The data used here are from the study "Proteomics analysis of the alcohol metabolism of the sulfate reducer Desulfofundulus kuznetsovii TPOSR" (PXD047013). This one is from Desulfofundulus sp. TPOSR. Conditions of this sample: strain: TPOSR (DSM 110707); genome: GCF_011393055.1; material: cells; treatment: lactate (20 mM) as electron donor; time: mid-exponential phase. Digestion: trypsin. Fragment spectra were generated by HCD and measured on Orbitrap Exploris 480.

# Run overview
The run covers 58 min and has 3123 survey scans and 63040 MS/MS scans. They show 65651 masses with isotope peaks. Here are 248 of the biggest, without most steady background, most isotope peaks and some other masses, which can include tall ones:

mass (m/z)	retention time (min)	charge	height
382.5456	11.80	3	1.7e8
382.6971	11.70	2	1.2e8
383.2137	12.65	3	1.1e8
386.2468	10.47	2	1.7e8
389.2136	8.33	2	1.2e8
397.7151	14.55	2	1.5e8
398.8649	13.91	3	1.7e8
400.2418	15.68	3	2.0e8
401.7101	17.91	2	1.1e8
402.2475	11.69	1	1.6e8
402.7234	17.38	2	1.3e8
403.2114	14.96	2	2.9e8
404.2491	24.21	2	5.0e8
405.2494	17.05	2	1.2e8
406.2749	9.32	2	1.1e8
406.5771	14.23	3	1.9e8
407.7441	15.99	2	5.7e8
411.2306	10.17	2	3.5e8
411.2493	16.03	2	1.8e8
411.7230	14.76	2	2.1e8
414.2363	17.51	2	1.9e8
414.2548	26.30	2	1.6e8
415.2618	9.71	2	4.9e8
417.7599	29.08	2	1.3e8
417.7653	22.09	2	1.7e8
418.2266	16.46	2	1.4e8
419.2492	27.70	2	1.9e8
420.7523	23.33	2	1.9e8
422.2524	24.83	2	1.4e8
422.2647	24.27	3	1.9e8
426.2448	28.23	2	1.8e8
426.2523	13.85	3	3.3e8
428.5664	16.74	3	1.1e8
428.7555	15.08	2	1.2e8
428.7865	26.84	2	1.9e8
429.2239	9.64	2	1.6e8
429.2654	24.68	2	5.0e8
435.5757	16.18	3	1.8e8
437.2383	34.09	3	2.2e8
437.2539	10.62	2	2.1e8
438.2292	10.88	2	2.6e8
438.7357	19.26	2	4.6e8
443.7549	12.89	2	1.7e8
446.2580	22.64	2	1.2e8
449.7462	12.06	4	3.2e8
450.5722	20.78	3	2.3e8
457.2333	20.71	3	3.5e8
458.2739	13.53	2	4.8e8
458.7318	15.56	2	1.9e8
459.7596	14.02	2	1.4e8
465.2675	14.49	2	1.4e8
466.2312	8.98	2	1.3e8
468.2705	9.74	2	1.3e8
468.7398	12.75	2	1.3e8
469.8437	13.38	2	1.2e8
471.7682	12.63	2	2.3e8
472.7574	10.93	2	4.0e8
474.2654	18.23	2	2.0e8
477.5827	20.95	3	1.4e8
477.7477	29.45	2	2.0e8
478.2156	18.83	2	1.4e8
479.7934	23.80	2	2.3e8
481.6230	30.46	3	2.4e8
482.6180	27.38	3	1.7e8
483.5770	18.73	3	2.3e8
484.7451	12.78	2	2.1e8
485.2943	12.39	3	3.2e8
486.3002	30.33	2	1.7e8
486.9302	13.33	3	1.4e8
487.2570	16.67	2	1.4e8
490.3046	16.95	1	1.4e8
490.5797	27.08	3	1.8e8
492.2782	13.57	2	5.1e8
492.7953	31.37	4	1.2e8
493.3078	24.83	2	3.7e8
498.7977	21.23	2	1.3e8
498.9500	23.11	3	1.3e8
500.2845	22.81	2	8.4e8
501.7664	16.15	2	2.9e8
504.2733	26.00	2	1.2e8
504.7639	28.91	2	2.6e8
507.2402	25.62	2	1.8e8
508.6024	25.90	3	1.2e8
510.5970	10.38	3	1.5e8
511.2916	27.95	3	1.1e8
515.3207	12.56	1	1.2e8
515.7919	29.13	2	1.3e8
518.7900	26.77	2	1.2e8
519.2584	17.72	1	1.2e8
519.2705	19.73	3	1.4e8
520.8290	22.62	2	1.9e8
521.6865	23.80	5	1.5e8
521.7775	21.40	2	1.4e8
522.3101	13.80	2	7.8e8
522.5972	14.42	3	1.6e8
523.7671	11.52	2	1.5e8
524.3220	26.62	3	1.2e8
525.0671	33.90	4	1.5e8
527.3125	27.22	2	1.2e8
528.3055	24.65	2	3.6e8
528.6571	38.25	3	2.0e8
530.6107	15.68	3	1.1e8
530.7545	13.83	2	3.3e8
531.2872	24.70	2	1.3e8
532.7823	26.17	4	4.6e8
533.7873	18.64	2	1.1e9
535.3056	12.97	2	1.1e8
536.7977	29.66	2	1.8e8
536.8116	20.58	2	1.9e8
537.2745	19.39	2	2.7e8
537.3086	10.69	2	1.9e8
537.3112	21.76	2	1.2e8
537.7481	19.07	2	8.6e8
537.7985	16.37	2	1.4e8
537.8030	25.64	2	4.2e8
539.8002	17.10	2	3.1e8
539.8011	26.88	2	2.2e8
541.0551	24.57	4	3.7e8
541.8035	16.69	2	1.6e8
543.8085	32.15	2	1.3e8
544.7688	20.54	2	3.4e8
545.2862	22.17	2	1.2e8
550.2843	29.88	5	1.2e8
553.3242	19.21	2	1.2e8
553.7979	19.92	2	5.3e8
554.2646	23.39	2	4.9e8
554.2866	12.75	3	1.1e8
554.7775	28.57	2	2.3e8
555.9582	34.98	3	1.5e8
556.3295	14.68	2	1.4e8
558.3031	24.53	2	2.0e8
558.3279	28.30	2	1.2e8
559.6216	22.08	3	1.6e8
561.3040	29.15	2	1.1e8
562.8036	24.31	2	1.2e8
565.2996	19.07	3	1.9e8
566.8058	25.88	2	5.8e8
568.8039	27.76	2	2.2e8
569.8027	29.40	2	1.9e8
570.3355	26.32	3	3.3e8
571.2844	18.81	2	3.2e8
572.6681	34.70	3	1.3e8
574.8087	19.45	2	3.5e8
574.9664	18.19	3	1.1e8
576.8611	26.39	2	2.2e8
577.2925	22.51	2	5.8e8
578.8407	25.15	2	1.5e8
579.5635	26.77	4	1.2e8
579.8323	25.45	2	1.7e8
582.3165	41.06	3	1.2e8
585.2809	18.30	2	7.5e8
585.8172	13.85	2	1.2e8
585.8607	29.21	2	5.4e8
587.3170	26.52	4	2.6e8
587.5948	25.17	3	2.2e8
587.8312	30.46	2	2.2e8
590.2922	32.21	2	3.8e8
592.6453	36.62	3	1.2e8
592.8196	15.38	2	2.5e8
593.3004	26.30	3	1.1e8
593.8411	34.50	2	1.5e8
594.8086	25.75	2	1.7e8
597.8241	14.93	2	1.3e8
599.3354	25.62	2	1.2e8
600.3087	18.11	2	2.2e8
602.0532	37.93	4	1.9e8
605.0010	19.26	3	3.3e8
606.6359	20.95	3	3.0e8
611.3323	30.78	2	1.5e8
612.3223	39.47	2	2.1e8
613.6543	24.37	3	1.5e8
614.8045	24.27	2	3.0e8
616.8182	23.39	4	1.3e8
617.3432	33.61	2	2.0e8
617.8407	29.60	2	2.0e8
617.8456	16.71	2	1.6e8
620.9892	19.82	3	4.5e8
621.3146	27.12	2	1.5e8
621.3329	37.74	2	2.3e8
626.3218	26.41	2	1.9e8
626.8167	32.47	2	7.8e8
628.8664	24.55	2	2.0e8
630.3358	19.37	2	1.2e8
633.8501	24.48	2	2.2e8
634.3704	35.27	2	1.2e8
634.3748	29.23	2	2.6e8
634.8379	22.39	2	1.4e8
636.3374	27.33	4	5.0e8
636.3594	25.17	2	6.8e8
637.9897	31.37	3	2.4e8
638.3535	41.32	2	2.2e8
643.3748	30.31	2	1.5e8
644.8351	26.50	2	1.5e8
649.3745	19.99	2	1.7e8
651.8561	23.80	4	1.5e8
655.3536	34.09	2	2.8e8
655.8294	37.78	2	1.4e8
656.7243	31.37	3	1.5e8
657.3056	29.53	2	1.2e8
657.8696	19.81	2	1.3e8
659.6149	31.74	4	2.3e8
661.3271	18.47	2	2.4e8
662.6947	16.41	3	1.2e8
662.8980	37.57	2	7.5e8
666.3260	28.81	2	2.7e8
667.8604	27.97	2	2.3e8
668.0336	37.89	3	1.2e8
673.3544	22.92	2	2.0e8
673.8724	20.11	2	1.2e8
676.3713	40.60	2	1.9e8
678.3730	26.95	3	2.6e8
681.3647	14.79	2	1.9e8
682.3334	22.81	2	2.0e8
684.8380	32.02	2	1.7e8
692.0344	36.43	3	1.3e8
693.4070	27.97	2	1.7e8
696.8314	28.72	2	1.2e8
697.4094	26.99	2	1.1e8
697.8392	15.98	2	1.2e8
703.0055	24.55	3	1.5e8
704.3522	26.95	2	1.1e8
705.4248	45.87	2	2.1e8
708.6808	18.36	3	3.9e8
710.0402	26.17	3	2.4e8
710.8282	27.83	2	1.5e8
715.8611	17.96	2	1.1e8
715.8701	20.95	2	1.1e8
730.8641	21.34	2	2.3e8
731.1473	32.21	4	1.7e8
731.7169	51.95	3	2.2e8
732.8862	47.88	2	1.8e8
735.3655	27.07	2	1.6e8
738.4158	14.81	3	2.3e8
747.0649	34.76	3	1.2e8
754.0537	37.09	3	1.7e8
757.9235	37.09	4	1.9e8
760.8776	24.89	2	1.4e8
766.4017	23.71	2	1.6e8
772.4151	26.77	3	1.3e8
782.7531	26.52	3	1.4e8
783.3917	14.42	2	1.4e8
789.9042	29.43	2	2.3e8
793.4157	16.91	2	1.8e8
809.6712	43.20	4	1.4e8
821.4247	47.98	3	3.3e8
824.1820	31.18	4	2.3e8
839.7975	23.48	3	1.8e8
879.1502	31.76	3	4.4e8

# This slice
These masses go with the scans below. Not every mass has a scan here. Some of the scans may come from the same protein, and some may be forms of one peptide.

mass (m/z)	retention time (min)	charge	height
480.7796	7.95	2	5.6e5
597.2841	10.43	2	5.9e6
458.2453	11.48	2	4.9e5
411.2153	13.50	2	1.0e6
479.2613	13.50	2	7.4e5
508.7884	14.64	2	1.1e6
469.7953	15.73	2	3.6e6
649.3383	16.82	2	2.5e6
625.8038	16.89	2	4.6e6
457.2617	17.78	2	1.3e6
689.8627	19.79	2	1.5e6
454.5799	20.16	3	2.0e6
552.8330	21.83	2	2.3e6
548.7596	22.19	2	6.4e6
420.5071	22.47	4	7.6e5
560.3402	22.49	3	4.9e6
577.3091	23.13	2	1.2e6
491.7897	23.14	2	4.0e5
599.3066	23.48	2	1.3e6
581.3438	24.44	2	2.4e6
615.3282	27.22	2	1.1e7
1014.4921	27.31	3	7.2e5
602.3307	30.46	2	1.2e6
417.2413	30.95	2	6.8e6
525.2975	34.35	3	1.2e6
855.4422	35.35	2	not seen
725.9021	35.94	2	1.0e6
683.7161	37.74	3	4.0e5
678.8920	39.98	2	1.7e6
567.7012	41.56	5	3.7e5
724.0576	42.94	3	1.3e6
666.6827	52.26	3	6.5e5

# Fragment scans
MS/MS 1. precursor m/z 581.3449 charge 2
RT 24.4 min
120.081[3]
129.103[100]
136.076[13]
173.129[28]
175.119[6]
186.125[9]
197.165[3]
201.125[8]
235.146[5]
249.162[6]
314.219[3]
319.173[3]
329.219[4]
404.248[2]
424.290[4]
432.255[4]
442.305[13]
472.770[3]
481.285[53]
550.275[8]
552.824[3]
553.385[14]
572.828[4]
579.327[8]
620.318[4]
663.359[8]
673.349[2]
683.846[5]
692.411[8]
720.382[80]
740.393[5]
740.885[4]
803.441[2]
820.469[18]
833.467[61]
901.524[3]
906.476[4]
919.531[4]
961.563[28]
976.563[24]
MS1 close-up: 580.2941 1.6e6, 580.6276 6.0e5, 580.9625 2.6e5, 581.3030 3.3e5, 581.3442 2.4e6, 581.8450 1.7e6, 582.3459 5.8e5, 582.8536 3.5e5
Plausible peptides:
#1 GKGVQLFLGSR	0.99
From: NADPH-dependent 2,4-dienoyl-CoA reductase, sulfur reductase (SAMN02745219_03268, A0A1M6LXL7, Desulfofundulus thermosubterraneus)
Peak labels: 175.119 y1, 319.173 y3, 432.255 y4, 579.327 y5, 692.411 y6, 820.469 y7, 919.531 y8, 976.563 y9, 552.824 y10(2+), 186.125 b2, 803.441 y7-17, 901.524 y8-18, 572.828 precursor-17(2+), 120.081 imm(F)
Probable second peptide in the scan: TVKIGINGFGR/2 at m/z 581.34, with 201.125 b2, 329.219 b3, 442.305 b4, 550.275 y5, 663.359 y6, 720.382 y7, 833.467 y8, 961.563 y9

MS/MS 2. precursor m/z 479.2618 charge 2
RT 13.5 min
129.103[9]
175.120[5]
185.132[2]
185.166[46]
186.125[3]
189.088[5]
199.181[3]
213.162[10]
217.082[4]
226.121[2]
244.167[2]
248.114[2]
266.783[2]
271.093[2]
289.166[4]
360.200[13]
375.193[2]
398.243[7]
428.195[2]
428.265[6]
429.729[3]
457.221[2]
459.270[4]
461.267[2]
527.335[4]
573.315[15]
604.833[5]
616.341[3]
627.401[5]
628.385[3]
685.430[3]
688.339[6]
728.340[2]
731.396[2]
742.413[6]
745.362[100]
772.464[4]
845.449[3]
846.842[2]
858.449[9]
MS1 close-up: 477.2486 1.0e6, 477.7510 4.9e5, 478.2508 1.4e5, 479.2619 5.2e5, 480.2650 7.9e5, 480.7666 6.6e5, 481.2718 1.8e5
Plausible peptides:
#1 VIGDNVAGGR	0.99
From: NADPH-dependent 2,4-dienoyl-CoA reductase, sulfur reductase (SAMN02745219_03268, A0A1M6LXL7, Desulfofundulus thermosubterraneus)
Peak labels: 175.120 y1, 289.166 y3, 360.200 y4, 459.270 y5, 573.315 y6, 688.339 y7, 745.362 y8, 858.449 y9, 429.729 y9(2+), 213.162 b2, 728.340 y8-17, 185.166 a2

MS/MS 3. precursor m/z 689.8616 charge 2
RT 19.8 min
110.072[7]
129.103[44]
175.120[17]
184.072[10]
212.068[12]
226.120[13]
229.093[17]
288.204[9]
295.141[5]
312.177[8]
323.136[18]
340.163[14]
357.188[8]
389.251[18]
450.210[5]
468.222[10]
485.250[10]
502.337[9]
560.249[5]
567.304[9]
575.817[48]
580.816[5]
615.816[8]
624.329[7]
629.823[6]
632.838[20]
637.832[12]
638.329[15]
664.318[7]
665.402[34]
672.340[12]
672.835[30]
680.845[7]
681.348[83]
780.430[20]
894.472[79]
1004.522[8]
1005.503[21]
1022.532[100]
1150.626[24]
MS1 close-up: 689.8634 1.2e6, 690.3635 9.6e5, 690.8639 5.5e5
Plausible peptides:
#1 NNKQNDYLTLR	0.99
From: Rqc2 homolog RqcH (rqcH, A0A1M6BR34, Desulfofundulus thermosubterraneus)
Peak labels: 175.120 y1, 288.204 y2, 389.251 y3, 502.337 y4, 665.402 y5, 780.430 y6, 894.472 y7, 1022.532 y8, 1150.626 y9, 575.817 y9(2+), 632.838 y10(2+), 229.093 b2, 357.188 b3, 485.250 b4, 1004.522 y8-18, 1005.503 y8-17, 567.304 y9-17(2+), 624.329 y10-17(2+), 212.068 b2-17, 340.163 b3-17, 468.222 b4-17, 681.348 precursor-17(2+)

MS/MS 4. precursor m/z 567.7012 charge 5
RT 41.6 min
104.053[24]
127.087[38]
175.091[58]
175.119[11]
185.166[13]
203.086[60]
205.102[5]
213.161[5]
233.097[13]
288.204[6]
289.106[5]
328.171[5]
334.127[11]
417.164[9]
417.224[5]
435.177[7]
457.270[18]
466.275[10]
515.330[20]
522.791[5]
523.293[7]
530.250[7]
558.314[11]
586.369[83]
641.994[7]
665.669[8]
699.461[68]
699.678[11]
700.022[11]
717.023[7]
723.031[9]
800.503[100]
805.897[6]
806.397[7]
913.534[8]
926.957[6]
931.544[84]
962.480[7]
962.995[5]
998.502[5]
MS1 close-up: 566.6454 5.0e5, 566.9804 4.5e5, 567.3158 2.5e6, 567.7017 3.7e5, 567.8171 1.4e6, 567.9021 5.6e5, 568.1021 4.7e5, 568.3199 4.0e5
Plausible peptides:
#1 VILDNIATAAEIFGRHDEHLALMER	0.90
From: PhoH-like protein (SAMN02745219_00054, A0A1M6A8M2, Desulfofundulus thermosubterraneus)
Peak labels: 175.119 y1, 998.502 y8, 805.897 y13(2+), 926.957 y15(2+), 962.480 y16(2+), 641.994 y16(3+), 665.669 y17(3+), 723.031 y19(3+), 213.161 b2, 185.166 a2, 104.053 imm(M), 806.397 y13(2+) iso1
Probable second peptide in the scan: AMMTLANLLR/2 at m/z 567.32, with 203.086 b2, 288.204 y2, 334.127 b3, 435.177 b4, 515.330 y4, 586.369 y5, 800.503 y7, 931.544 y8

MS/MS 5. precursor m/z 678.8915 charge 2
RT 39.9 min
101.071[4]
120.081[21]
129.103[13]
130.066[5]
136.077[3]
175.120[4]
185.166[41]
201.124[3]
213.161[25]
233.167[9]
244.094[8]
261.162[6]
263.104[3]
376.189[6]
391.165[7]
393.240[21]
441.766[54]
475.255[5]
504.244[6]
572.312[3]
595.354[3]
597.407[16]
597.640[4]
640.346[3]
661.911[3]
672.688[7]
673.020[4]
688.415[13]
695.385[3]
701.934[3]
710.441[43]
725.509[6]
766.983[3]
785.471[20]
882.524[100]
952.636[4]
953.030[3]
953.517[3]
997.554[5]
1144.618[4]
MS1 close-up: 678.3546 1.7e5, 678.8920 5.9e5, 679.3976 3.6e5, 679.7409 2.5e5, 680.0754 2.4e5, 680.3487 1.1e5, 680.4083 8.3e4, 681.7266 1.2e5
Plausible peptides:
#1 VIFDPPPGLFVR	0.99
From: DNA processing protein (SAMN02745219_01321, A0A1M6EXR1, Desulfofundulus thermosubterraneus)
Peak labels: 175.120 y1, 688.415 y6, 785.471 y7, 393.240 y7(2+), 882.524 y8, 441.766 y8(2+), 997.554 y9, 1144.618 y10, 213.161 b2, 475.255 b4, 572.312 b5, 185.166 a2, 233.167 internal IF-28, 261.162 internal IF, 263.104 internal FD, 376.189 internal IFD, 120.081 imm(F)

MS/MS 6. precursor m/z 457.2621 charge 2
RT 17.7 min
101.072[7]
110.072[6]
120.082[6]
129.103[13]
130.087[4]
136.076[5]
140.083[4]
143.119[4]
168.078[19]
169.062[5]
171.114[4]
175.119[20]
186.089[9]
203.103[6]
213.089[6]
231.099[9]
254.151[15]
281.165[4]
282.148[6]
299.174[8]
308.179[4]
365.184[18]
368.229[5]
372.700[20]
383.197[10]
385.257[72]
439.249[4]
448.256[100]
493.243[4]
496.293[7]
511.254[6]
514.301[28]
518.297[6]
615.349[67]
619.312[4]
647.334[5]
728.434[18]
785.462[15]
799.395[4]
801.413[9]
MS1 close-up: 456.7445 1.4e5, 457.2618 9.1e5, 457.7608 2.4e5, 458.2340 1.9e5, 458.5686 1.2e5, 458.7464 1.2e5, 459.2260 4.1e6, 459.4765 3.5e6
Plausible peptides:
#1 QGITEPLR	0.99
From: Transcriptional regulator, TetR family (SAMN02745219_01815, A0A1M6GSI6, Desulfofundulus thermosubterraneus)
Peak labels: 175.119 y1, 385.257 y3, 514.301 y4, 615.349 y5, 308.179 y5(2+), 728.434 y6, 785.462 y7, 186.089 b2, 299.174 b3, 368.229 y3-17, 496.293 y4-18, 168.078 b2-18, 169.062 b2-17, 281.165 b3-18, 282.148 b3-17, 383.197 b4-17, 511.254 b5-18, 101.072 a1, 448.256 precursor-18(2+), 143.119 internal GI-28, 171.114 internal GI, 203.103 internal TE-28, 213.089 internal TE-18, 231.099 internal TE

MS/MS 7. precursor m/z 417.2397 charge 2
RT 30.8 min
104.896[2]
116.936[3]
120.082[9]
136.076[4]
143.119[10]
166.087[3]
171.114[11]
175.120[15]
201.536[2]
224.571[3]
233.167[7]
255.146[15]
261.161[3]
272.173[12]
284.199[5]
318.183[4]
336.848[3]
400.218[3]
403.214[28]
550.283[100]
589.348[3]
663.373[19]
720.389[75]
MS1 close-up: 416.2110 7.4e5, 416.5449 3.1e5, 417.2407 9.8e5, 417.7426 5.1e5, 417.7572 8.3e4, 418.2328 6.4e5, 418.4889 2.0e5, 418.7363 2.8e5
Plausible peptides:
#1 LGIFMPR	0.99
From: acetate--CoA ligase (SAMN02745219_02301, A0A1M6IEE4, Desulfofundulus thermosubterraneus)
Peak labels: 175.120 y1, 272.173 y2, 403.214 y3, 550.283 y4, 663.373 y5, 720.389 y6, 171.114 b2, 284.199 b3, 255.146 y2-17, 143.119 a2, 233.167 internal IF-28, 261.161 internal IF, 318.183 internal GIF, 120.082 imm(F)

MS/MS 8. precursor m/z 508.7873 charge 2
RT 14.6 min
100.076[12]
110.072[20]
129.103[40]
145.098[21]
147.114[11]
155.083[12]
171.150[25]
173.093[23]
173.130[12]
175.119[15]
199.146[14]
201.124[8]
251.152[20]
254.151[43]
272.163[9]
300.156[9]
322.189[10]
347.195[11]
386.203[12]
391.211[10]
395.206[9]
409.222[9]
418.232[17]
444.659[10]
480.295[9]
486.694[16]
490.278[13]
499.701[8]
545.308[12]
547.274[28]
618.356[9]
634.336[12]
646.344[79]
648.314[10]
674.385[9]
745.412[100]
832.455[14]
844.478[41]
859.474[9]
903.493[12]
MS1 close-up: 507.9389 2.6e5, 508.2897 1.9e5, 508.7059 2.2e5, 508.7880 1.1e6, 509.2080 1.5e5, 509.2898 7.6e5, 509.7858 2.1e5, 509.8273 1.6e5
Plausible peptides:
#1 ATVVVEAAEK	0.99
From: DNA processing protein (SAMN02745219_01321, A0A1M6EXR1, Desulfofundulus thermosubterraneus)
Peak labels: 147.114 y1, 347.195 y3, 418.232 y4, 547.274 y5, 646.344 y6, 745.412 y7, 844.478 y8, 173.093 b2, 272.163 b3, 129.103 y1-18, 155.083 b2-18, 254.151 b3-18, 145.098 a2, 171.150 internal VV-28, 173.130 internal TV-28, 199.146 internal VV, 201.124 internal TV, 300.156 internal VEA

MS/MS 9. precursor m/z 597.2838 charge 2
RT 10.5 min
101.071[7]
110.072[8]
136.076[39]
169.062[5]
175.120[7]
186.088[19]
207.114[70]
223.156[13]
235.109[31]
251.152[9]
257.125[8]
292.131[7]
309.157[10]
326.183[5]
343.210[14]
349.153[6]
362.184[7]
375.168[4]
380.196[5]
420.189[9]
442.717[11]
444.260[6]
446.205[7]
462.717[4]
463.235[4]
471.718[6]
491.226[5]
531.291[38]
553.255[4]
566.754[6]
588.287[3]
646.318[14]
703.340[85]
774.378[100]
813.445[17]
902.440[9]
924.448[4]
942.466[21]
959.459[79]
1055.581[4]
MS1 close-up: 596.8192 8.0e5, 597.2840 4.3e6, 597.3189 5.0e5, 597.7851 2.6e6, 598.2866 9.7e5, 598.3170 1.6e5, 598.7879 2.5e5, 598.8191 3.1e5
Plausible peptides:
#1 AYGQAGDSTPAR	0.99
From: Regulator of replication initiation timing (SAMN02745219_02109, A0A1M6HV26, Desulfofundulus thermosubterraneus)
Peak labels: 175.120 y1, 343.210 y3, 444.260 y4, 531.291 y5, 646.318 y6, 703.340 y7, 774.378 y8, 902.440 y9, 959.459 y10, 235.109 b2, 292.131 b3, 420.189 b4, 491.226 b5, 326.183 y3-17, 442.717 y9-18(2+), 471.718 y10-17(2+), 553.255 y11-17(2+), 207.114 a2, 463.235 a5, 186.088 internal GQ, 257.125 internal GQA, 349.153 internal YGQ, 101.071 imm(Q), 136.076 imm(Y)

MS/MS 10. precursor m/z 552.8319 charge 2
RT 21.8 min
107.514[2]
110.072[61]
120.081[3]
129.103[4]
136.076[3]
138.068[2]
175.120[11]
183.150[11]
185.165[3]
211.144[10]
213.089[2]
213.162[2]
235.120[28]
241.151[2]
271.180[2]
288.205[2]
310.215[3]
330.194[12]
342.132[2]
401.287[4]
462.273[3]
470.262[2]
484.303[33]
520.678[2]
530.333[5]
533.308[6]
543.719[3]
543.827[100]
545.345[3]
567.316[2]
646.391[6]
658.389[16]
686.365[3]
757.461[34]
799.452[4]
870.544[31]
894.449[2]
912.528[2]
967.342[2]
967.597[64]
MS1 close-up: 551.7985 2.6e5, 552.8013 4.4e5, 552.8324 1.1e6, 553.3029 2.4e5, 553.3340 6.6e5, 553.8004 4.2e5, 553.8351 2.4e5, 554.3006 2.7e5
Plausible peptides:
#1 HPLVQEIIR	0.99
From: PhoH-like protein (SAMN02745219_00054, A0A1M6A8M2, Desulfofundulus thermosubterraneus)
Peak labels: 175.120 y1, 288.205 y2, 401.287 y3, 530.333 y4, 658.389 y5, 757.461 y6, 870.544 y7, 967.597 y8, 484.303 y8(2+), 235.120 b2, 271.180 y2-17, 330.194 b3-18, 686.365 b6-18, 799.452 b7-18, 912.528 b8-18, 543.827 precursor-18(2+), 183.150 internal PL-28, 185.165 internal LV-28, 211.144 internal PL, 213.162 internal LV, 310.215 internal PLV, 470.262 internal LVQE, 567.316 internal PLVQE, 110.072 imm(H)

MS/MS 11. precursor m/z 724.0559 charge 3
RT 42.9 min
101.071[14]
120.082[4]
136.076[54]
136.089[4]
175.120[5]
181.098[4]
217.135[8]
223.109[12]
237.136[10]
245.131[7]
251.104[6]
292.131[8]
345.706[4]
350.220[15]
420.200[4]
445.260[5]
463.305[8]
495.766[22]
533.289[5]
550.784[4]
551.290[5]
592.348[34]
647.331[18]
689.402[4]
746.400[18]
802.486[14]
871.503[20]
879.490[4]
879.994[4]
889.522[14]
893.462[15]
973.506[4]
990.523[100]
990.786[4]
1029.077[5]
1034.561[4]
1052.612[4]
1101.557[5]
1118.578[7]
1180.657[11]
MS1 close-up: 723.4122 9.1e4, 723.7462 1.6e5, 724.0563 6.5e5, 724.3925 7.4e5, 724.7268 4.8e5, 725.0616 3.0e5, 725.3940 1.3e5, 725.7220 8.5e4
Plausible peptides:
#1 VHLIEPLSYQPFVNLMNR	0.99
From: UDP-N-acetylglucosamine 2-epimerase (non-hydrolyzing) (SAMN02745219_02058, A0A1M6HN96, Desulfofundulus thermosubterraneus)
Peak labels: 175.120 y1, 420.200 y3, 533.289 y4, 647.331 y5, 746.400 y6, 893.462 y7, 990.523 y8, 495.766 y8(2+), 1118.578 y9, 237.136 b2, 350.220 b3, 463.305 b4, 592.348 b5, 689.402 b6, 802.486 b7, 889.522 b8, 445.260 b8(2+), 1180.657 b10, 973.506 y8-17, 1101.557 y9-17, 551.290 y9-17(2+), 871.503 b8-18, 1034.561 b9-18, 217.135 internal PF-28, 223.109 internal SY-28, 245.131 internal PF, 251.104 internal SY, 292.131 internal YQ, 101.071 imm(Q), 120.082 imm(F), 136.076 imm(Y)

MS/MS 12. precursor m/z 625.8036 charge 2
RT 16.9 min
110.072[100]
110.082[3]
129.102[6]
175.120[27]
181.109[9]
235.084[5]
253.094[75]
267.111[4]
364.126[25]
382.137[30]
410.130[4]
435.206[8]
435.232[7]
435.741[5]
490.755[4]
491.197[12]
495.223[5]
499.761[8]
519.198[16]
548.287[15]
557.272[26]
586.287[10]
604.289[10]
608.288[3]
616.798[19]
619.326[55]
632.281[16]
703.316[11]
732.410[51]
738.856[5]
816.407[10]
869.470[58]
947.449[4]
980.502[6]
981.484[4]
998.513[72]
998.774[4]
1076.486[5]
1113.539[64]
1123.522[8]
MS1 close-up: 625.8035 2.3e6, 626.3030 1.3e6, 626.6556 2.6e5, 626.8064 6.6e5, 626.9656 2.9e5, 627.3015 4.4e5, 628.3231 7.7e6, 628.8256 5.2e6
Plausible peptides:
#1 HDEHLALMER	0.99
From: PhoH-like protein (SAMN02745219_00054, A0A1M6A8M2, Desulfofundulus thermosubterraneus)
Peak labels: 175.120 y1, 435.206 y3, 548.287 y4, 619.326 y5, 732.410 y6, 869.470 y7, 998.513 y8, 499.761 y8(2+), 1113.539 y9, 557.272 y9(2+), 253.094 b2, 382.137 b3, 519.198 b4, 632.281 b5, 703.316 b6, 816.407 b7, 947.449 b8, 1076.486 b9, 980.502 y8-18, 981.484 y8-17, 490.755 y8-18(2+), 235.084 b2-18, 364.126 b3-18, 604.289 a5, 616.798 precursor-18(2+), 267.111 internal EH, 495.223 internal DEHL, 110.072 imm(H)

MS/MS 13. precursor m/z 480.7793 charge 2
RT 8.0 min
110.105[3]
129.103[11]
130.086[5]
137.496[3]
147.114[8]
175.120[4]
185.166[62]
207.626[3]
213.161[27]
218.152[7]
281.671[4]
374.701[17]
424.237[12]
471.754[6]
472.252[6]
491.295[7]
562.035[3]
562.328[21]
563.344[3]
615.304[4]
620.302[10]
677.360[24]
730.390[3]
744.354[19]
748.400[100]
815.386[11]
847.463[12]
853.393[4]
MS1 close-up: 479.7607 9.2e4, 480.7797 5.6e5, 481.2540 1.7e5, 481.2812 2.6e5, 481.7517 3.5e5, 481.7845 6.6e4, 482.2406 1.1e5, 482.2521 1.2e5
Plausible peptides:
#1 LVADASTRK	0.99
From: NADPH-dependent 2,4-dienoyl-CoA reductase, sulfur reductase (SAMN02745219_03268, A0A1M6LXL7, Desulfofundulus thermosubterraneus)
Peak labels: 147.114 y1, 491.295 y4, 562.328 y5, 281.671 y5(2+), 677.360 y6, 748.400 y7, 374.701 y7(2+), 847.463 y8, 424.237 y8(2+), 213.161 b2, 129.103 y1-18, 130.086 y1-17, 730.390 y7-18, 185.166 a2

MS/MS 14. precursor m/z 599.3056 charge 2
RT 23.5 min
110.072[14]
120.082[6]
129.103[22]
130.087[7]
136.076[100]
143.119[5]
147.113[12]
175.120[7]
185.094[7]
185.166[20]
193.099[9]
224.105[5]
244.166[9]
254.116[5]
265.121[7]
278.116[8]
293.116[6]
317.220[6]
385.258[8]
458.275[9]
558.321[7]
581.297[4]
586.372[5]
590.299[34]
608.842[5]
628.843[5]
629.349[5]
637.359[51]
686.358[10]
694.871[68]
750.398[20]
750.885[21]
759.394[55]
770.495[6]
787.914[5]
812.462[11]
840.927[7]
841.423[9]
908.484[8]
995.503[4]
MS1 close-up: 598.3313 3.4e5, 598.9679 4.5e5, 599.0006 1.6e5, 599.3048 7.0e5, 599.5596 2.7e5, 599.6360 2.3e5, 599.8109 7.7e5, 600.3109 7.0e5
Plausible peptides: unassigned

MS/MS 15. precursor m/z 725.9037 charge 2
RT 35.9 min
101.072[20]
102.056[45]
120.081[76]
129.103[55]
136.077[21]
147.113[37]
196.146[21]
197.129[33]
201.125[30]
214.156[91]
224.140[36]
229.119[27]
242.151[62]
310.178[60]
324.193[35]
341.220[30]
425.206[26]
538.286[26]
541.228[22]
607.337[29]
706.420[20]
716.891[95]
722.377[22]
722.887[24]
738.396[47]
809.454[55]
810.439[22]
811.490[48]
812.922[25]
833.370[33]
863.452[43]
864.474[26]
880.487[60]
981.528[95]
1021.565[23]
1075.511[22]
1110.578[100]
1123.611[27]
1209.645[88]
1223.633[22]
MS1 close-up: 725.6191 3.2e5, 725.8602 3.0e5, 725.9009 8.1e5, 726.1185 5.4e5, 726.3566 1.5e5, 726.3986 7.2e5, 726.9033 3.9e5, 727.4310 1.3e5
Plausible peptides:
#1 QLVETAASLLDYK	0.90
From: DNA primase (dnaG, A0A1M6A5H1, Desulfofundulus thermosubterraneus)
Peak labels: 147.113 y1, 310.178 y2, 425.206 y3, 538.286 y4, 738.396 y6, 809.454 y7, 880.487 y8, 981.528 y9, 1110.578 y10, 1209.645 y11, 242.151 b2, 341.220 b3, 129.103 y1-18, 863.452 y8-17, 224.140 b2-18, 324.193 b3-17, 1123.611 b11-18, 101.072 a1, 214.156 a2, 716.891 precursor-18(2+), 201.125 internal SL, 229.119 internal VE, 102.056 imm(E), 136.077 imm(Y)

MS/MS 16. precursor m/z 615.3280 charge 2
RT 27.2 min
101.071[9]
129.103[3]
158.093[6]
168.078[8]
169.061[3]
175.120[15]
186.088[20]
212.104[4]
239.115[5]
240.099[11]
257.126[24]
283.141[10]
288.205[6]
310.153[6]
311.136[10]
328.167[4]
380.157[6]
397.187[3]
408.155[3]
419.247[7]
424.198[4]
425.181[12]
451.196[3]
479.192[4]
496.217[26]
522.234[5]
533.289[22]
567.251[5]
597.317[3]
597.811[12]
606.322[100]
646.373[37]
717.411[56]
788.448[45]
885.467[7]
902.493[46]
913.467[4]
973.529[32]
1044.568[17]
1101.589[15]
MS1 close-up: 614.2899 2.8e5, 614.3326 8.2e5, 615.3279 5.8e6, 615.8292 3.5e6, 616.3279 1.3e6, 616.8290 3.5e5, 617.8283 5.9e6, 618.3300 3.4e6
Plausible peptides:
#1 QGAANAALNMIR	0.99
From: Putative competence-damage inducible protein (cinA, A0A1M6B8G2, Desulfofundulus thermosubterraneus)
Peak labels: 175.120 y1, 288.205 y2, 419.247 y3, 533.289 y4, 646.373 y5, 717.411 y6, 788.448 y7, 902.493 y8, 973.529 y9, 1044.568 y10, 1101.589 y11, 186.088 b2, 257.126 b3, 328.167 b4, 885.467 y8-17, 168.078 b2-18, 169.061 b2-17, 239.115 b3-18, 240.099 b3-17, 310.153 b4-18, 311.136 b4-17, 424.198 b5-18, 425.181 b5-17, 496.217 b6-17, 567.251 b7-17, 101.071 a1, 158.093 a2, 606.322 precursor-18(2+)

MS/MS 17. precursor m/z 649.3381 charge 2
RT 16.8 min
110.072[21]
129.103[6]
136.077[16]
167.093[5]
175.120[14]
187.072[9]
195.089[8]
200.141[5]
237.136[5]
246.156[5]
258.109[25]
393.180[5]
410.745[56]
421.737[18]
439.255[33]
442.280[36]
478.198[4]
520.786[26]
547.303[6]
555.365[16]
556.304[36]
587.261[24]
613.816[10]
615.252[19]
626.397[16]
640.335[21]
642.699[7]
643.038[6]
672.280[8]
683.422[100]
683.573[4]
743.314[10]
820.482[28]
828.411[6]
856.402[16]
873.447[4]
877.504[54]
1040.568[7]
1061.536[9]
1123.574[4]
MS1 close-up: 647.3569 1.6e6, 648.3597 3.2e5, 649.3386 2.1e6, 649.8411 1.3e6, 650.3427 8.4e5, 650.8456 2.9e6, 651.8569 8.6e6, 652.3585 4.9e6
Plausible peptides:
#1 ADAYGHGALPVAR	0.99
From: Alanine racemase (SAMN02745219_00488, A0A1M6BRM0, Desulfofundulus thermosubterraneus)
Peak labels: 175.120 y1, 246.156 y2, 442.280 y4, 555.365 y5, 626.397 y6, 683.422 y7, 820.482 y8, 410.745 y8(2+), 877.504 y9, 439.255 y9(2+), 1040.568 y10, 520.786 y10(2+), 556.304 y11(2+), 613.816 y12(2+), 187.072 b2, 258.109 b3, 478.198 b5, 615.252 b6, 672.280 b7, 743.314 b8, 856.402 b9, 587.261 a6, 640.335 precursor-18(2+), 167.093 internal GH-28, 195.089 internal GH, 110.072 imm(H), 136.077 imm(Y)

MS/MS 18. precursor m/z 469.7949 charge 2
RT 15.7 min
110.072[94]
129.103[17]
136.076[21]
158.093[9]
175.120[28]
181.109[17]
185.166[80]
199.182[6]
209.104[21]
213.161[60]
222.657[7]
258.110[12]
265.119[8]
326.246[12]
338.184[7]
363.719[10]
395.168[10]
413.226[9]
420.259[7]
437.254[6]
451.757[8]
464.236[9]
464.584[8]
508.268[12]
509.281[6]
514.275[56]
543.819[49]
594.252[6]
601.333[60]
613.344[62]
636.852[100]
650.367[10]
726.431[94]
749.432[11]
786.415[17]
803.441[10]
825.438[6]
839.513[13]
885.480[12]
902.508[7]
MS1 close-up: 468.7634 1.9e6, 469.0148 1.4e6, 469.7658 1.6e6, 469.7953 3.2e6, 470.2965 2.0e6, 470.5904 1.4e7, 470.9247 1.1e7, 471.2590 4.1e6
Plausible peptides:
#1 VLLVTTHR	0.99
From: UDP-N-acetylglucosamine 2-epimerase (non-hydrolyzing) (SAMN02745219_02058, A0A1M6HN96, Desulfofundulus thermosubterraneus)
Peak labels: 175.120 y1, 413.226 y3, 514.275 y4, 613.344 y5, 726.431 y6, 363.719 y6(2+), 839.513 y7, 420.259 y7(2+), 213.161 b2, 326.246 b3, 158.093 y1-17, 185.166 a2, 110.072 imm(H)

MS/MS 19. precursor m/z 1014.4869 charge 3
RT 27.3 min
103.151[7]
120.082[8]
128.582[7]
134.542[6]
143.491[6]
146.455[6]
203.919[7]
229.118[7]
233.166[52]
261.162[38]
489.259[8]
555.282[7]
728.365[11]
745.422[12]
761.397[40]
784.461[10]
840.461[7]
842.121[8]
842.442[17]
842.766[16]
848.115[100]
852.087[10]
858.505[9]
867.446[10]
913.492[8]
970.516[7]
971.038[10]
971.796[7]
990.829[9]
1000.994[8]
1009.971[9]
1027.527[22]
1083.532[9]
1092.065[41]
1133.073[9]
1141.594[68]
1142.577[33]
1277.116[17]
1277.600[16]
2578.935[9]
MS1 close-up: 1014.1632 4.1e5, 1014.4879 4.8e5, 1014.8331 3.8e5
Plausible peptides: unidentified

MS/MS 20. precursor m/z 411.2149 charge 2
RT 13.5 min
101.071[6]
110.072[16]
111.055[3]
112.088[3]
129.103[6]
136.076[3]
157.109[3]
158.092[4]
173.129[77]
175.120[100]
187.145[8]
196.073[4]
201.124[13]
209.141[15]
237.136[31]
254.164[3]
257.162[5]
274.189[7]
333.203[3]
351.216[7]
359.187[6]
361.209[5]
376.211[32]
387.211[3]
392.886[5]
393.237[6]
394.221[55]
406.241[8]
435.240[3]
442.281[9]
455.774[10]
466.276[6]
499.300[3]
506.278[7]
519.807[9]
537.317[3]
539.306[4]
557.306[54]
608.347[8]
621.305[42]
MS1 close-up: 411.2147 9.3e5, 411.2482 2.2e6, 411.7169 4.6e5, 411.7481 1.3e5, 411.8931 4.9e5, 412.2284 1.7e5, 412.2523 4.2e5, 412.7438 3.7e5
Plausible peptides: not identified

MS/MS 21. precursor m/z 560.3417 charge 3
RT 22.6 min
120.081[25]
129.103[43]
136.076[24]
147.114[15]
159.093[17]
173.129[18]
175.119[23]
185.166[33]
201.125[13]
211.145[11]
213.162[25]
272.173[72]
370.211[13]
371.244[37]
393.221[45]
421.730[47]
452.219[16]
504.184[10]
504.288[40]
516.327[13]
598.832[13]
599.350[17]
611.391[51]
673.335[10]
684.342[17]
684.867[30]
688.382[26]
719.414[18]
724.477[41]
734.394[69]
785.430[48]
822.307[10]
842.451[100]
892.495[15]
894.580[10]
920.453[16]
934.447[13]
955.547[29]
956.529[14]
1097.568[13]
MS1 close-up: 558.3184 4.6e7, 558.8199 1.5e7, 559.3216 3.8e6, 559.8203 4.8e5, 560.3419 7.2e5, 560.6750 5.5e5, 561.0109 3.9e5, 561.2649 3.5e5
Plausible peptides:
#1 KLLGAQILGPGDVNKR	0.99
From: NADPH-dependent 2,4-dienoyl-CoA reductase, sulfur reductase (SAMN02745219_03268, A0A1M6LXL7, Desulfofundulus thermosubterraneus)
Peak labels: 175.119 y1, 516.327 y4, 688.382 y6, 785.430 y7, 393.221 y7(2+), 842.451 y8, 421.730 y8(2+), 719.414 y14(2+), 611.391 b6, 724.477 b7, 894.580 b9, 370.211 internal LGAQ

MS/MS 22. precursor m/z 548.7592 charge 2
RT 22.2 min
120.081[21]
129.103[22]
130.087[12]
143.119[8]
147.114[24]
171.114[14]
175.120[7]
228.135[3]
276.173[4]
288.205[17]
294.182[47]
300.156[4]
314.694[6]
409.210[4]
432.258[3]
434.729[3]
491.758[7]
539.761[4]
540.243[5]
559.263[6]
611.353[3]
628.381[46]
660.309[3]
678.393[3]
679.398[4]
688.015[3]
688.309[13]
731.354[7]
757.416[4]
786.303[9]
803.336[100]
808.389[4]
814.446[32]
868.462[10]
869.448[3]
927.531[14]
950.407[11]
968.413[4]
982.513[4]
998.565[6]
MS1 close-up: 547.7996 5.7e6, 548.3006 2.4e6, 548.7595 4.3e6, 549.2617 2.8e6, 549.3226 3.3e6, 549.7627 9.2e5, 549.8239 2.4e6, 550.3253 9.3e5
Plausible peptides:
#1 RDTWEDFK	0.99
From: Type-4 uracil-DNA glycosylase (GFC01_14770, A0A6N7IVF1, Desulfofundulus thermobenzoicus)
Peak labels: 147.114 y1, 294.182 y2, 409.210 y3, 559.263 b4, 688.309 b5, 803.336 b6, 950.407 b7, 129.103 y1-18, 130.087 y1-17, 276.173 y2-18, 786.303 b6-17, 660.309 a5, 540.243 precursor-17(2+), 120.081 imm(F)
Probable second peptide in the scan: VALGEPVTVGR/2 at m/z 549.32, with 171.114 b2, 175.120 y1, 432.258 y4, 628.381 y6, 814.446 y8, 927.531 y9, 998.565 y10

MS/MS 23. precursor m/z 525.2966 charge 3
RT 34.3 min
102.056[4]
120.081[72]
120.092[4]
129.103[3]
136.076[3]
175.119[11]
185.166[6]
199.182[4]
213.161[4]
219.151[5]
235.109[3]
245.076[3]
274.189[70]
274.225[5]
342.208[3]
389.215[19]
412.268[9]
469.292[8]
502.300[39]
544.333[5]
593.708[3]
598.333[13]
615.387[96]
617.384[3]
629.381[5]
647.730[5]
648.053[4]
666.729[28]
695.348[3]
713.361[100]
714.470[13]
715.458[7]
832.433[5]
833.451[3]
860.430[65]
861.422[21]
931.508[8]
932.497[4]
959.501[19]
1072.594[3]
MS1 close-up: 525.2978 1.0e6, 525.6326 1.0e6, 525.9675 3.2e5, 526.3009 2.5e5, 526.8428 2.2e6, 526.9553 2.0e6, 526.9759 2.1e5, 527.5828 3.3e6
Plausible peptides:
#1 RLAAGEDFVLLDVR	0.99
From: NADPH-dependent 2,4-dienoyl-CoA reductase, sulfur reductase (SAMN02745219_03268, A0A1M6LXL7, Desulfofundulus thermosubterraneus)
Peak labels: 175.119 y1, 274.189 y2, 389.215 y3, 502.300 y4, 615.387 y5, 412.268 b4, 469.292 b5, 598.333 b6, 713.361 b7, 860.430 b8, 959.501 b9, 1072.594 b10, 695.348 b7-18, 832.433 a8, 931.508 a9, 185.166 internal VL-28, 213.161 internal VL, 245.076 internal ED, 102.056 imm(E), 120.081 imm(F)

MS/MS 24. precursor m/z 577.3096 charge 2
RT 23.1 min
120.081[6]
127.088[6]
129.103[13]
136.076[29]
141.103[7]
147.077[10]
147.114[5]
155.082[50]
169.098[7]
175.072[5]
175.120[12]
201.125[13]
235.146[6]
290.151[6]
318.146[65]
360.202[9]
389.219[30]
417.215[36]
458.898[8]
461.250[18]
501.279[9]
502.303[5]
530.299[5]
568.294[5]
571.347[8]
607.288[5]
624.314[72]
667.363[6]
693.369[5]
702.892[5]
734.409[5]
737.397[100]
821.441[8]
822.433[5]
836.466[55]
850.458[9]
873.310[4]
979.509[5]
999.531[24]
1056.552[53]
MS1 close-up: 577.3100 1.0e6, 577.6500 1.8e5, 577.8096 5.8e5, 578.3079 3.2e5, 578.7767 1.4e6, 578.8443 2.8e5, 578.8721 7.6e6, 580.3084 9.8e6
Plausible peptides:
#1 PGYVIYTGQR	0.99
From: Rqc2 homolog RqcH (rqcH, A0A1M6BR34, Desulfofundulus thermosubterraneus)
Peak labels: 175.120 y1, 360.202 y3, 461.250 y4, 624.314 y5, 737.397 y6, 836.466 y7, 999.531 y8, 1056.552 y9, 155.082 b2, 318.146 b3, 417.215 b4, 530.299 b5, 693.369 b6, 607.288 y5-17, 127.088 a2, 290.151 a3, 389.219 a4, 502.303 a5, 136.076 imm(Y)

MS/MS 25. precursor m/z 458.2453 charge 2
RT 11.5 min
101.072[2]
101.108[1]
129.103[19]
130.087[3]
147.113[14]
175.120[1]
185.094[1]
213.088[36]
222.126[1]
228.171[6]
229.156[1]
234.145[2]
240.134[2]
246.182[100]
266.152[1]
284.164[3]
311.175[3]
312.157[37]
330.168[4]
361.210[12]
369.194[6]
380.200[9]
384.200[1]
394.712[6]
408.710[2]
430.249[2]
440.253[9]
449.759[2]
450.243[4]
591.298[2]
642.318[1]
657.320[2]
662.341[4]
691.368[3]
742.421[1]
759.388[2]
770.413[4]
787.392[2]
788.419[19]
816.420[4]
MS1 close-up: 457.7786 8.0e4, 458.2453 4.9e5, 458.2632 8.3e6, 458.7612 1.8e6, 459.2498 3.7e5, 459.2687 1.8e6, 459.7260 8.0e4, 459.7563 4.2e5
Plausible peptides:
#1 VGPAEVESK	0.95
From: acetate--CoA ligase (SAMN02745219_02301, A0A1M6IEE4, Desulfofundulus thermosubterraneus)
Peak labels: 147.113 y1, 234.145 y2, 591.298 y5, 662.341 y6, 759.388 y7, 380.200 y7(2+), 816.420 y8, 408.710 y8(2+), 130.087 y1-17, 129.103 a2, 101.108 imm(K)

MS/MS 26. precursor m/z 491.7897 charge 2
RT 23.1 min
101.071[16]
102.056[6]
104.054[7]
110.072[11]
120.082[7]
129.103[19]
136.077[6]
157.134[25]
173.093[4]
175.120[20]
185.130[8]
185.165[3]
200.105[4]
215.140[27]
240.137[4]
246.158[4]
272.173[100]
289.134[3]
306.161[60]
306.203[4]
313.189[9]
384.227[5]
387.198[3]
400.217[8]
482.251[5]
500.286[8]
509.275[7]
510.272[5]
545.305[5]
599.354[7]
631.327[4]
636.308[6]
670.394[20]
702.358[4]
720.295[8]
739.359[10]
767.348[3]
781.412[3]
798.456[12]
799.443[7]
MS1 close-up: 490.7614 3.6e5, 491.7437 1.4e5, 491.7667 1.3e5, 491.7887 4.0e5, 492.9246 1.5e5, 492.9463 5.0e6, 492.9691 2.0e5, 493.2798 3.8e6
Plausible peptides:
#1 ALQAVLDPR	0.99
From: Type-4 uracil-DNA glycosylase (GFC01_14770, A0A6N7IVF1, Desulfofundulus thermobenzoicus)
Peak labels: 175.120 y1, 272.173 y2, 387.198 y3, 500.286 y4, 599.354 y5, 670.394 y6, 798.456 y7, 185.130 b2, 313.189 b3, 384.227 b4, 157.134 a2, 200.105 internal QA, 101.071 imm(Q)

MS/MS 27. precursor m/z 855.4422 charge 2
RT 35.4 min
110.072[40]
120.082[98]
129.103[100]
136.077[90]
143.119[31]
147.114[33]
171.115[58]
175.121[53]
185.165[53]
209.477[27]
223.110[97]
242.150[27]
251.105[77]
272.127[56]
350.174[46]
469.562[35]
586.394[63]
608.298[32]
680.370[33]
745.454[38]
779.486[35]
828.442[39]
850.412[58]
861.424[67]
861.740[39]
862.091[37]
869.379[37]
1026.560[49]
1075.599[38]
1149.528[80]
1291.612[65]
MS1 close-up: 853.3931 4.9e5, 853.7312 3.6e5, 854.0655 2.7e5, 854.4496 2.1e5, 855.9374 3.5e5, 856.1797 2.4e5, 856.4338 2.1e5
Plausible peptides: no confident match

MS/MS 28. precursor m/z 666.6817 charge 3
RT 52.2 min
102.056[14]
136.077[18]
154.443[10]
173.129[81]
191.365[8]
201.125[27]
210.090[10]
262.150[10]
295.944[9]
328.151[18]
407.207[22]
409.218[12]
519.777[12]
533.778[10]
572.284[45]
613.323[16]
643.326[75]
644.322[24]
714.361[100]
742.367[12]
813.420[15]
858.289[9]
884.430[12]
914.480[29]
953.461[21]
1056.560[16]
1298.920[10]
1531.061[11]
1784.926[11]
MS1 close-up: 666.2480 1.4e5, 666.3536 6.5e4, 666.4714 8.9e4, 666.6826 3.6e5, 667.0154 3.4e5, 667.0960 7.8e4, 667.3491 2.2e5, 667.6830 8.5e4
Plausible peptides:
#1 TVPETTLAEAASLAAYFSR	0.99
From: Rqc2 homolog RqcH (rqcH, A0A1M6BR34, Desulfofundulus thermosubterraneus)
Peak labels: 262.150 y2, 409.218 y3, 572.284 y4, 643.326 y5, 714.361 y6, 914.480 y8, 1056.560 y10, 201.125 b2, 813.420 b8, 519.777 y10-18(2+), 173.129 a2, 328.151 internal PET, 613.323 internal PETTLA, 102.056 imm(E), 136.077 imm(Y)

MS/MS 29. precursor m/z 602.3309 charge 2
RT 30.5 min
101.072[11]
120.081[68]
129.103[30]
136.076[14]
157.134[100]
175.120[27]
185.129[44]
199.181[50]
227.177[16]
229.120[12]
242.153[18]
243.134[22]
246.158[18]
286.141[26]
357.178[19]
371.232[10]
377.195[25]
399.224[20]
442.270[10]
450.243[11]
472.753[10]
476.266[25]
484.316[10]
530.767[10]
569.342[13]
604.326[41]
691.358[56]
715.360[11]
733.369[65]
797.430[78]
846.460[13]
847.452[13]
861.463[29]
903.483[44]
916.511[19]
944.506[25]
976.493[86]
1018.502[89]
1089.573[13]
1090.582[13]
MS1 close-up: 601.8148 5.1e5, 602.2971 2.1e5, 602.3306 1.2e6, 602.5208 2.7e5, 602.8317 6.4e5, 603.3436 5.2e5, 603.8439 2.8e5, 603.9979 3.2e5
Plausible peptides:
#1 ILDGISQVMAR as its M+1 isotope	0.90
From: Rqc2 homolog RqcH (rqcH, A0A1M6BR34, Desulfofundulus thermosubterraneus)
Peak labels: 175.120 y1, 246.158 y2, 377.195 y3, 476.266 y4, 604.326 y5, 691.358 y6, 861.463 y8, 976.493 y9, 1089.573 y10, 227.177 b2, 399.224 b4, 199.181 a2, 371.232 a4, 286.141 internal LDG, 101.072 imm(Q), 1090.582 y10 iso1

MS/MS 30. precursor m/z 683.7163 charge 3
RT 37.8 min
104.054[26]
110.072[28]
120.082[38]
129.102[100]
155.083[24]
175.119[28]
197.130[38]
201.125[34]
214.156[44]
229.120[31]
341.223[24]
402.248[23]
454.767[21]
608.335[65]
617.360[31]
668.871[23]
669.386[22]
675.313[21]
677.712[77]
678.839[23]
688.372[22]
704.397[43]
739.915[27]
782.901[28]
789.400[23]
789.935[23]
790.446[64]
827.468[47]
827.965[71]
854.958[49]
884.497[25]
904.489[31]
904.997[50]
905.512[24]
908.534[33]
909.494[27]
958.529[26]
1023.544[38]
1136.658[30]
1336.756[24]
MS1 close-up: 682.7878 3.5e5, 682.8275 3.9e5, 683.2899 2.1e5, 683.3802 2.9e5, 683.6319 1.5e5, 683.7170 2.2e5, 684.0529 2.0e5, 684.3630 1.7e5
Against scan 15, this peptide measures about 598.33 Da heavier. The peaks in common include that scan's b3. Moved by the same mass: that scan's y3 to 1023.544 (y9 here), y6 to 1336.756 (y12 here).
Plausible peptides:
#1 QLVETAASLLDYKLSQAAK	0.99
From: DNA primase (dnaG, A0A1M6A5H1, Desulfofundulus thermosubterraneus)
Peak labels: 617.360 y6, 908.534 y8, 454.767 y8(2+), 1023.544 y9, 1336.756 y12, 668.871 y12(2+), 704.397 y13(2+), 739.915 y14(2+), 790.446 y15(2+), 854.958 y16(2+), 904.489 y17(2+), 341.223 b3, 129.102 y1-18, 201.125 y2-17, 214.156 a2, 677.712 precursor-18(3+), 904.997 y17(2+) iso1

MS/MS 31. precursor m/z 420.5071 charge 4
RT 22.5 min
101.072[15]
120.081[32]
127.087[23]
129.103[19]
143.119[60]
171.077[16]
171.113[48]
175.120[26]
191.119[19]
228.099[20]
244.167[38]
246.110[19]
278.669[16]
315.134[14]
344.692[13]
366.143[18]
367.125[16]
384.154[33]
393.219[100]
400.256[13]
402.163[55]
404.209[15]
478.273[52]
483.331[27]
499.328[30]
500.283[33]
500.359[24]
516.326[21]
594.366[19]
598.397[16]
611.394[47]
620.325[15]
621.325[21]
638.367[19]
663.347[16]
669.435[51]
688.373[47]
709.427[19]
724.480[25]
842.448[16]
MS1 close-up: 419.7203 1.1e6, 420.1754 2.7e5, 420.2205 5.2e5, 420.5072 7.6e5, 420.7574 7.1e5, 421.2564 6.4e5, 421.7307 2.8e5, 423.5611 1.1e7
Same neutral mass as scan 21, in a different charge state and at about the same time. Shared peaks include scan 21's b6, b7, y1, y4, y6, y7(2+) and y8.
Plausible peptides:
#1 KLLGAQILGPGDVNKR	0.99
From: NADPH-dependent 2,4-dienoyl-CoA reductase, sulfur reductase (SAMN02745219_03268, A0A1M6LXL7, Desulfofundulus thermosubterraneus)
Peak labels: 175.120 y1, 516.326 y4, 688.373 y6, 344.692 y6(2+), 393.219 y7(2+), 842.448 y8, 478.273 y9(2+), 483.331 b5, 611.394 b6, 724.480 b7, 594.366 b6-17, 101.072 imm(Q)

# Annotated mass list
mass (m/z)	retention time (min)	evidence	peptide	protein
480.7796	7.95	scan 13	LVADASTRK	NADPH-dependent 2,4-dienoyl-CoA reductase, sulfur reductase (A0A1M6LXL7)
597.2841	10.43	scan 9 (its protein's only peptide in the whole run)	AYGQAGDSTPAR	Regulator of replication initiation timing (A0A1M6HV26) (rests on one peptide)
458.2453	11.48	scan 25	VGPAEVESK	acetate--CoA ligase (A0A1M6IEE4)
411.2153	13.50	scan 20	unassigned	-
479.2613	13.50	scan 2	VIGDNVAGGR	NADPH-dependent 2,4-dienoyl-CoA reductase, sulfur reductase (A0A1M6LXL7)
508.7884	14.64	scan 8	ATVVVEAAEK	DNA processing protein (A0A1M6EXR1)
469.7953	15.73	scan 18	VLLVTTHR	UDP-N-acetylglucosamine 2-epimerase (non-hydrolyzing) (A0A1M6HN96)
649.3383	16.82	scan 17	ADAYGHGALPVAR	Alanine racemase (A0A1M6BRM0)
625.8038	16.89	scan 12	HDEHLALMER	PhoH-like protein (A0A1M6A8M2)
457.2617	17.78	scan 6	QGITEPLR	Transcriptional regulator, TetR family (A0A1M6GSI6)
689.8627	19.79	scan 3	NNKQNDYLTLR	rqcH
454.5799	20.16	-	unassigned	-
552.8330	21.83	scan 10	HPLVQEIIR	PhoH-like protein (A0A1M6A8M2)
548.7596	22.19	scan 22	RDTWEDFK	Type-4 uracil-DNA glycosylase (A0A6N7IVF1)
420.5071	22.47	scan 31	KLLGAQILGPGDVNKR	NADPH-dependent 2,4-dienoyl-CoA reductase, sulfur reductase (A0A1M6LXL7)
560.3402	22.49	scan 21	KLLGAQILGPGDVNKR	NADPH-dependent 2,4-dienoyl-CoA reductase, sulfur reductase (A0A1M6LXL7)
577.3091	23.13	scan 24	PGYVIYTGQR	rqcH
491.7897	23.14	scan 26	ALQAVLDPR	Type-4 uracil-DNA glycosylase (A0A6N7IVF1)
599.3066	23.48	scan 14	unassigned	-
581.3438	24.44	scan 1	GKGVQLFLGSR	NADPH-dependent 2,4-dienoyl-CoA reductase, sulfur reductase (A0A1M6LXL7)
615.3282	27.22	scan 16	QGAANAALNMIR	cinA
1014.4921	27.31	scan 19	unassigned	-
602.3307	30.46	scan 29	ILDGISQVMAR as its M+1 isotope	rqcH
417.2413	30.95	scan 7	LGIFMPR	acetate--CoA ligase (A0A1M6IEE4)
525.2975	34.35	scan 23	RLAAGEDFVLLDVR	NADPH-dependent 2,4-dienoyl-CoA reductase, sulfur reductase (A0A1M6LXL7)
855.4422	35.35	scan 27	unassigned	-
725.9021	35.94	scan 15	QLVETAASLLDYK	dnaG
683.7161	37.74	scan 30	QLVETAASLLDYKLSQAAK	dnaG
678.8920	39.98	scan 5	VIFDPPPGLFVR	DNA processing protein (A0A1M6EXR1)
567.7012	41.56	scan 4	VILDNIATAAEIFGRHDEHLALMER	PhoH-like protein (A0A1M6A8M2)
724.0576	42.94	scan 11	VHLIEPLSYQPFVNLMNR	UDP-N-acetylglucosamine 2-epimerase (non-hydrolyzing) (A0A1M6HN96)
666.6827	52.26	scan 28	TVPETTLAEAASLAAYFSR	rqcH

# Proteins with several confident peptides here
- Scans 1, 2, 13, 21, 23 and 31: 5 peptides of NADPH-dependent 2,4-dienoyl-CoA reductase, sulfur reductase (SAMN02745219_03268, A0A1M6LXL7, Desulfofundulus thermosubterraneus). These scans cover residues 213-223, 321-330, 390-413 and 474-487 of its 569 residues.
- Scans 3, 24, 28 and 29: 4 peptides of Rqc2 homolog RqcH (rqcH, A0A1M6BR34, Desulfofundulus thermosubterraneus). These scans cover residues 201-211, 480-490, 517-535 and 560-569 of its 585 residues.
- Scans 4, 10 and 12: 3 peptides of PhoH-like protein (SAMN02745219_00054, A0A1M6A8M2, Desulfofundulus thermosubterraneus). These scans cover residues 9-33 and 304-312 of its 318 residues.
- Scans 5 and 8: 2 peptides of DNA processing protein (SAMN02745219_01321, A0A1M6EXR1, Desulfofundulus thermosubterraneus). These scans cover residues 94-105 and 226-235 of its 369 residues.
- Scans 7 and 25: 2 peptides of acetate--CoA ligase (SAMN02745219_02301, A0A1M6IEE4, Desulfofundulus thermosubterraneus). These scans cover residues 99-105 and 462-470 of its 560 residues.
- Scans 11 and 18: 2 peptides of UDP-N-acetylglucosamine 2-epimerase (non-hydrolyzing) (SAMN02745219_02058, A0A1M6HN96, Desulfofundulus thermosubterraneus). These scans cover residues 204-211 and 262-279 of its 381 residues.
- Scans 15 and 30: 2 peptides of DNA primase (dnaG, A0A1M6A5H1, Desulfofundulus thermosubterraneus). These scans cover residues 357-375 of its 603 residues.
- Scans 22 and 26: 2 peptides of Type-4 uracil-DNA glycosylase (GFC01_14770, A0A6N7IVF1, Desulfofundulus thermobenzoicus). These scans cover residues 143-151 and 186-193 of its 212 residues.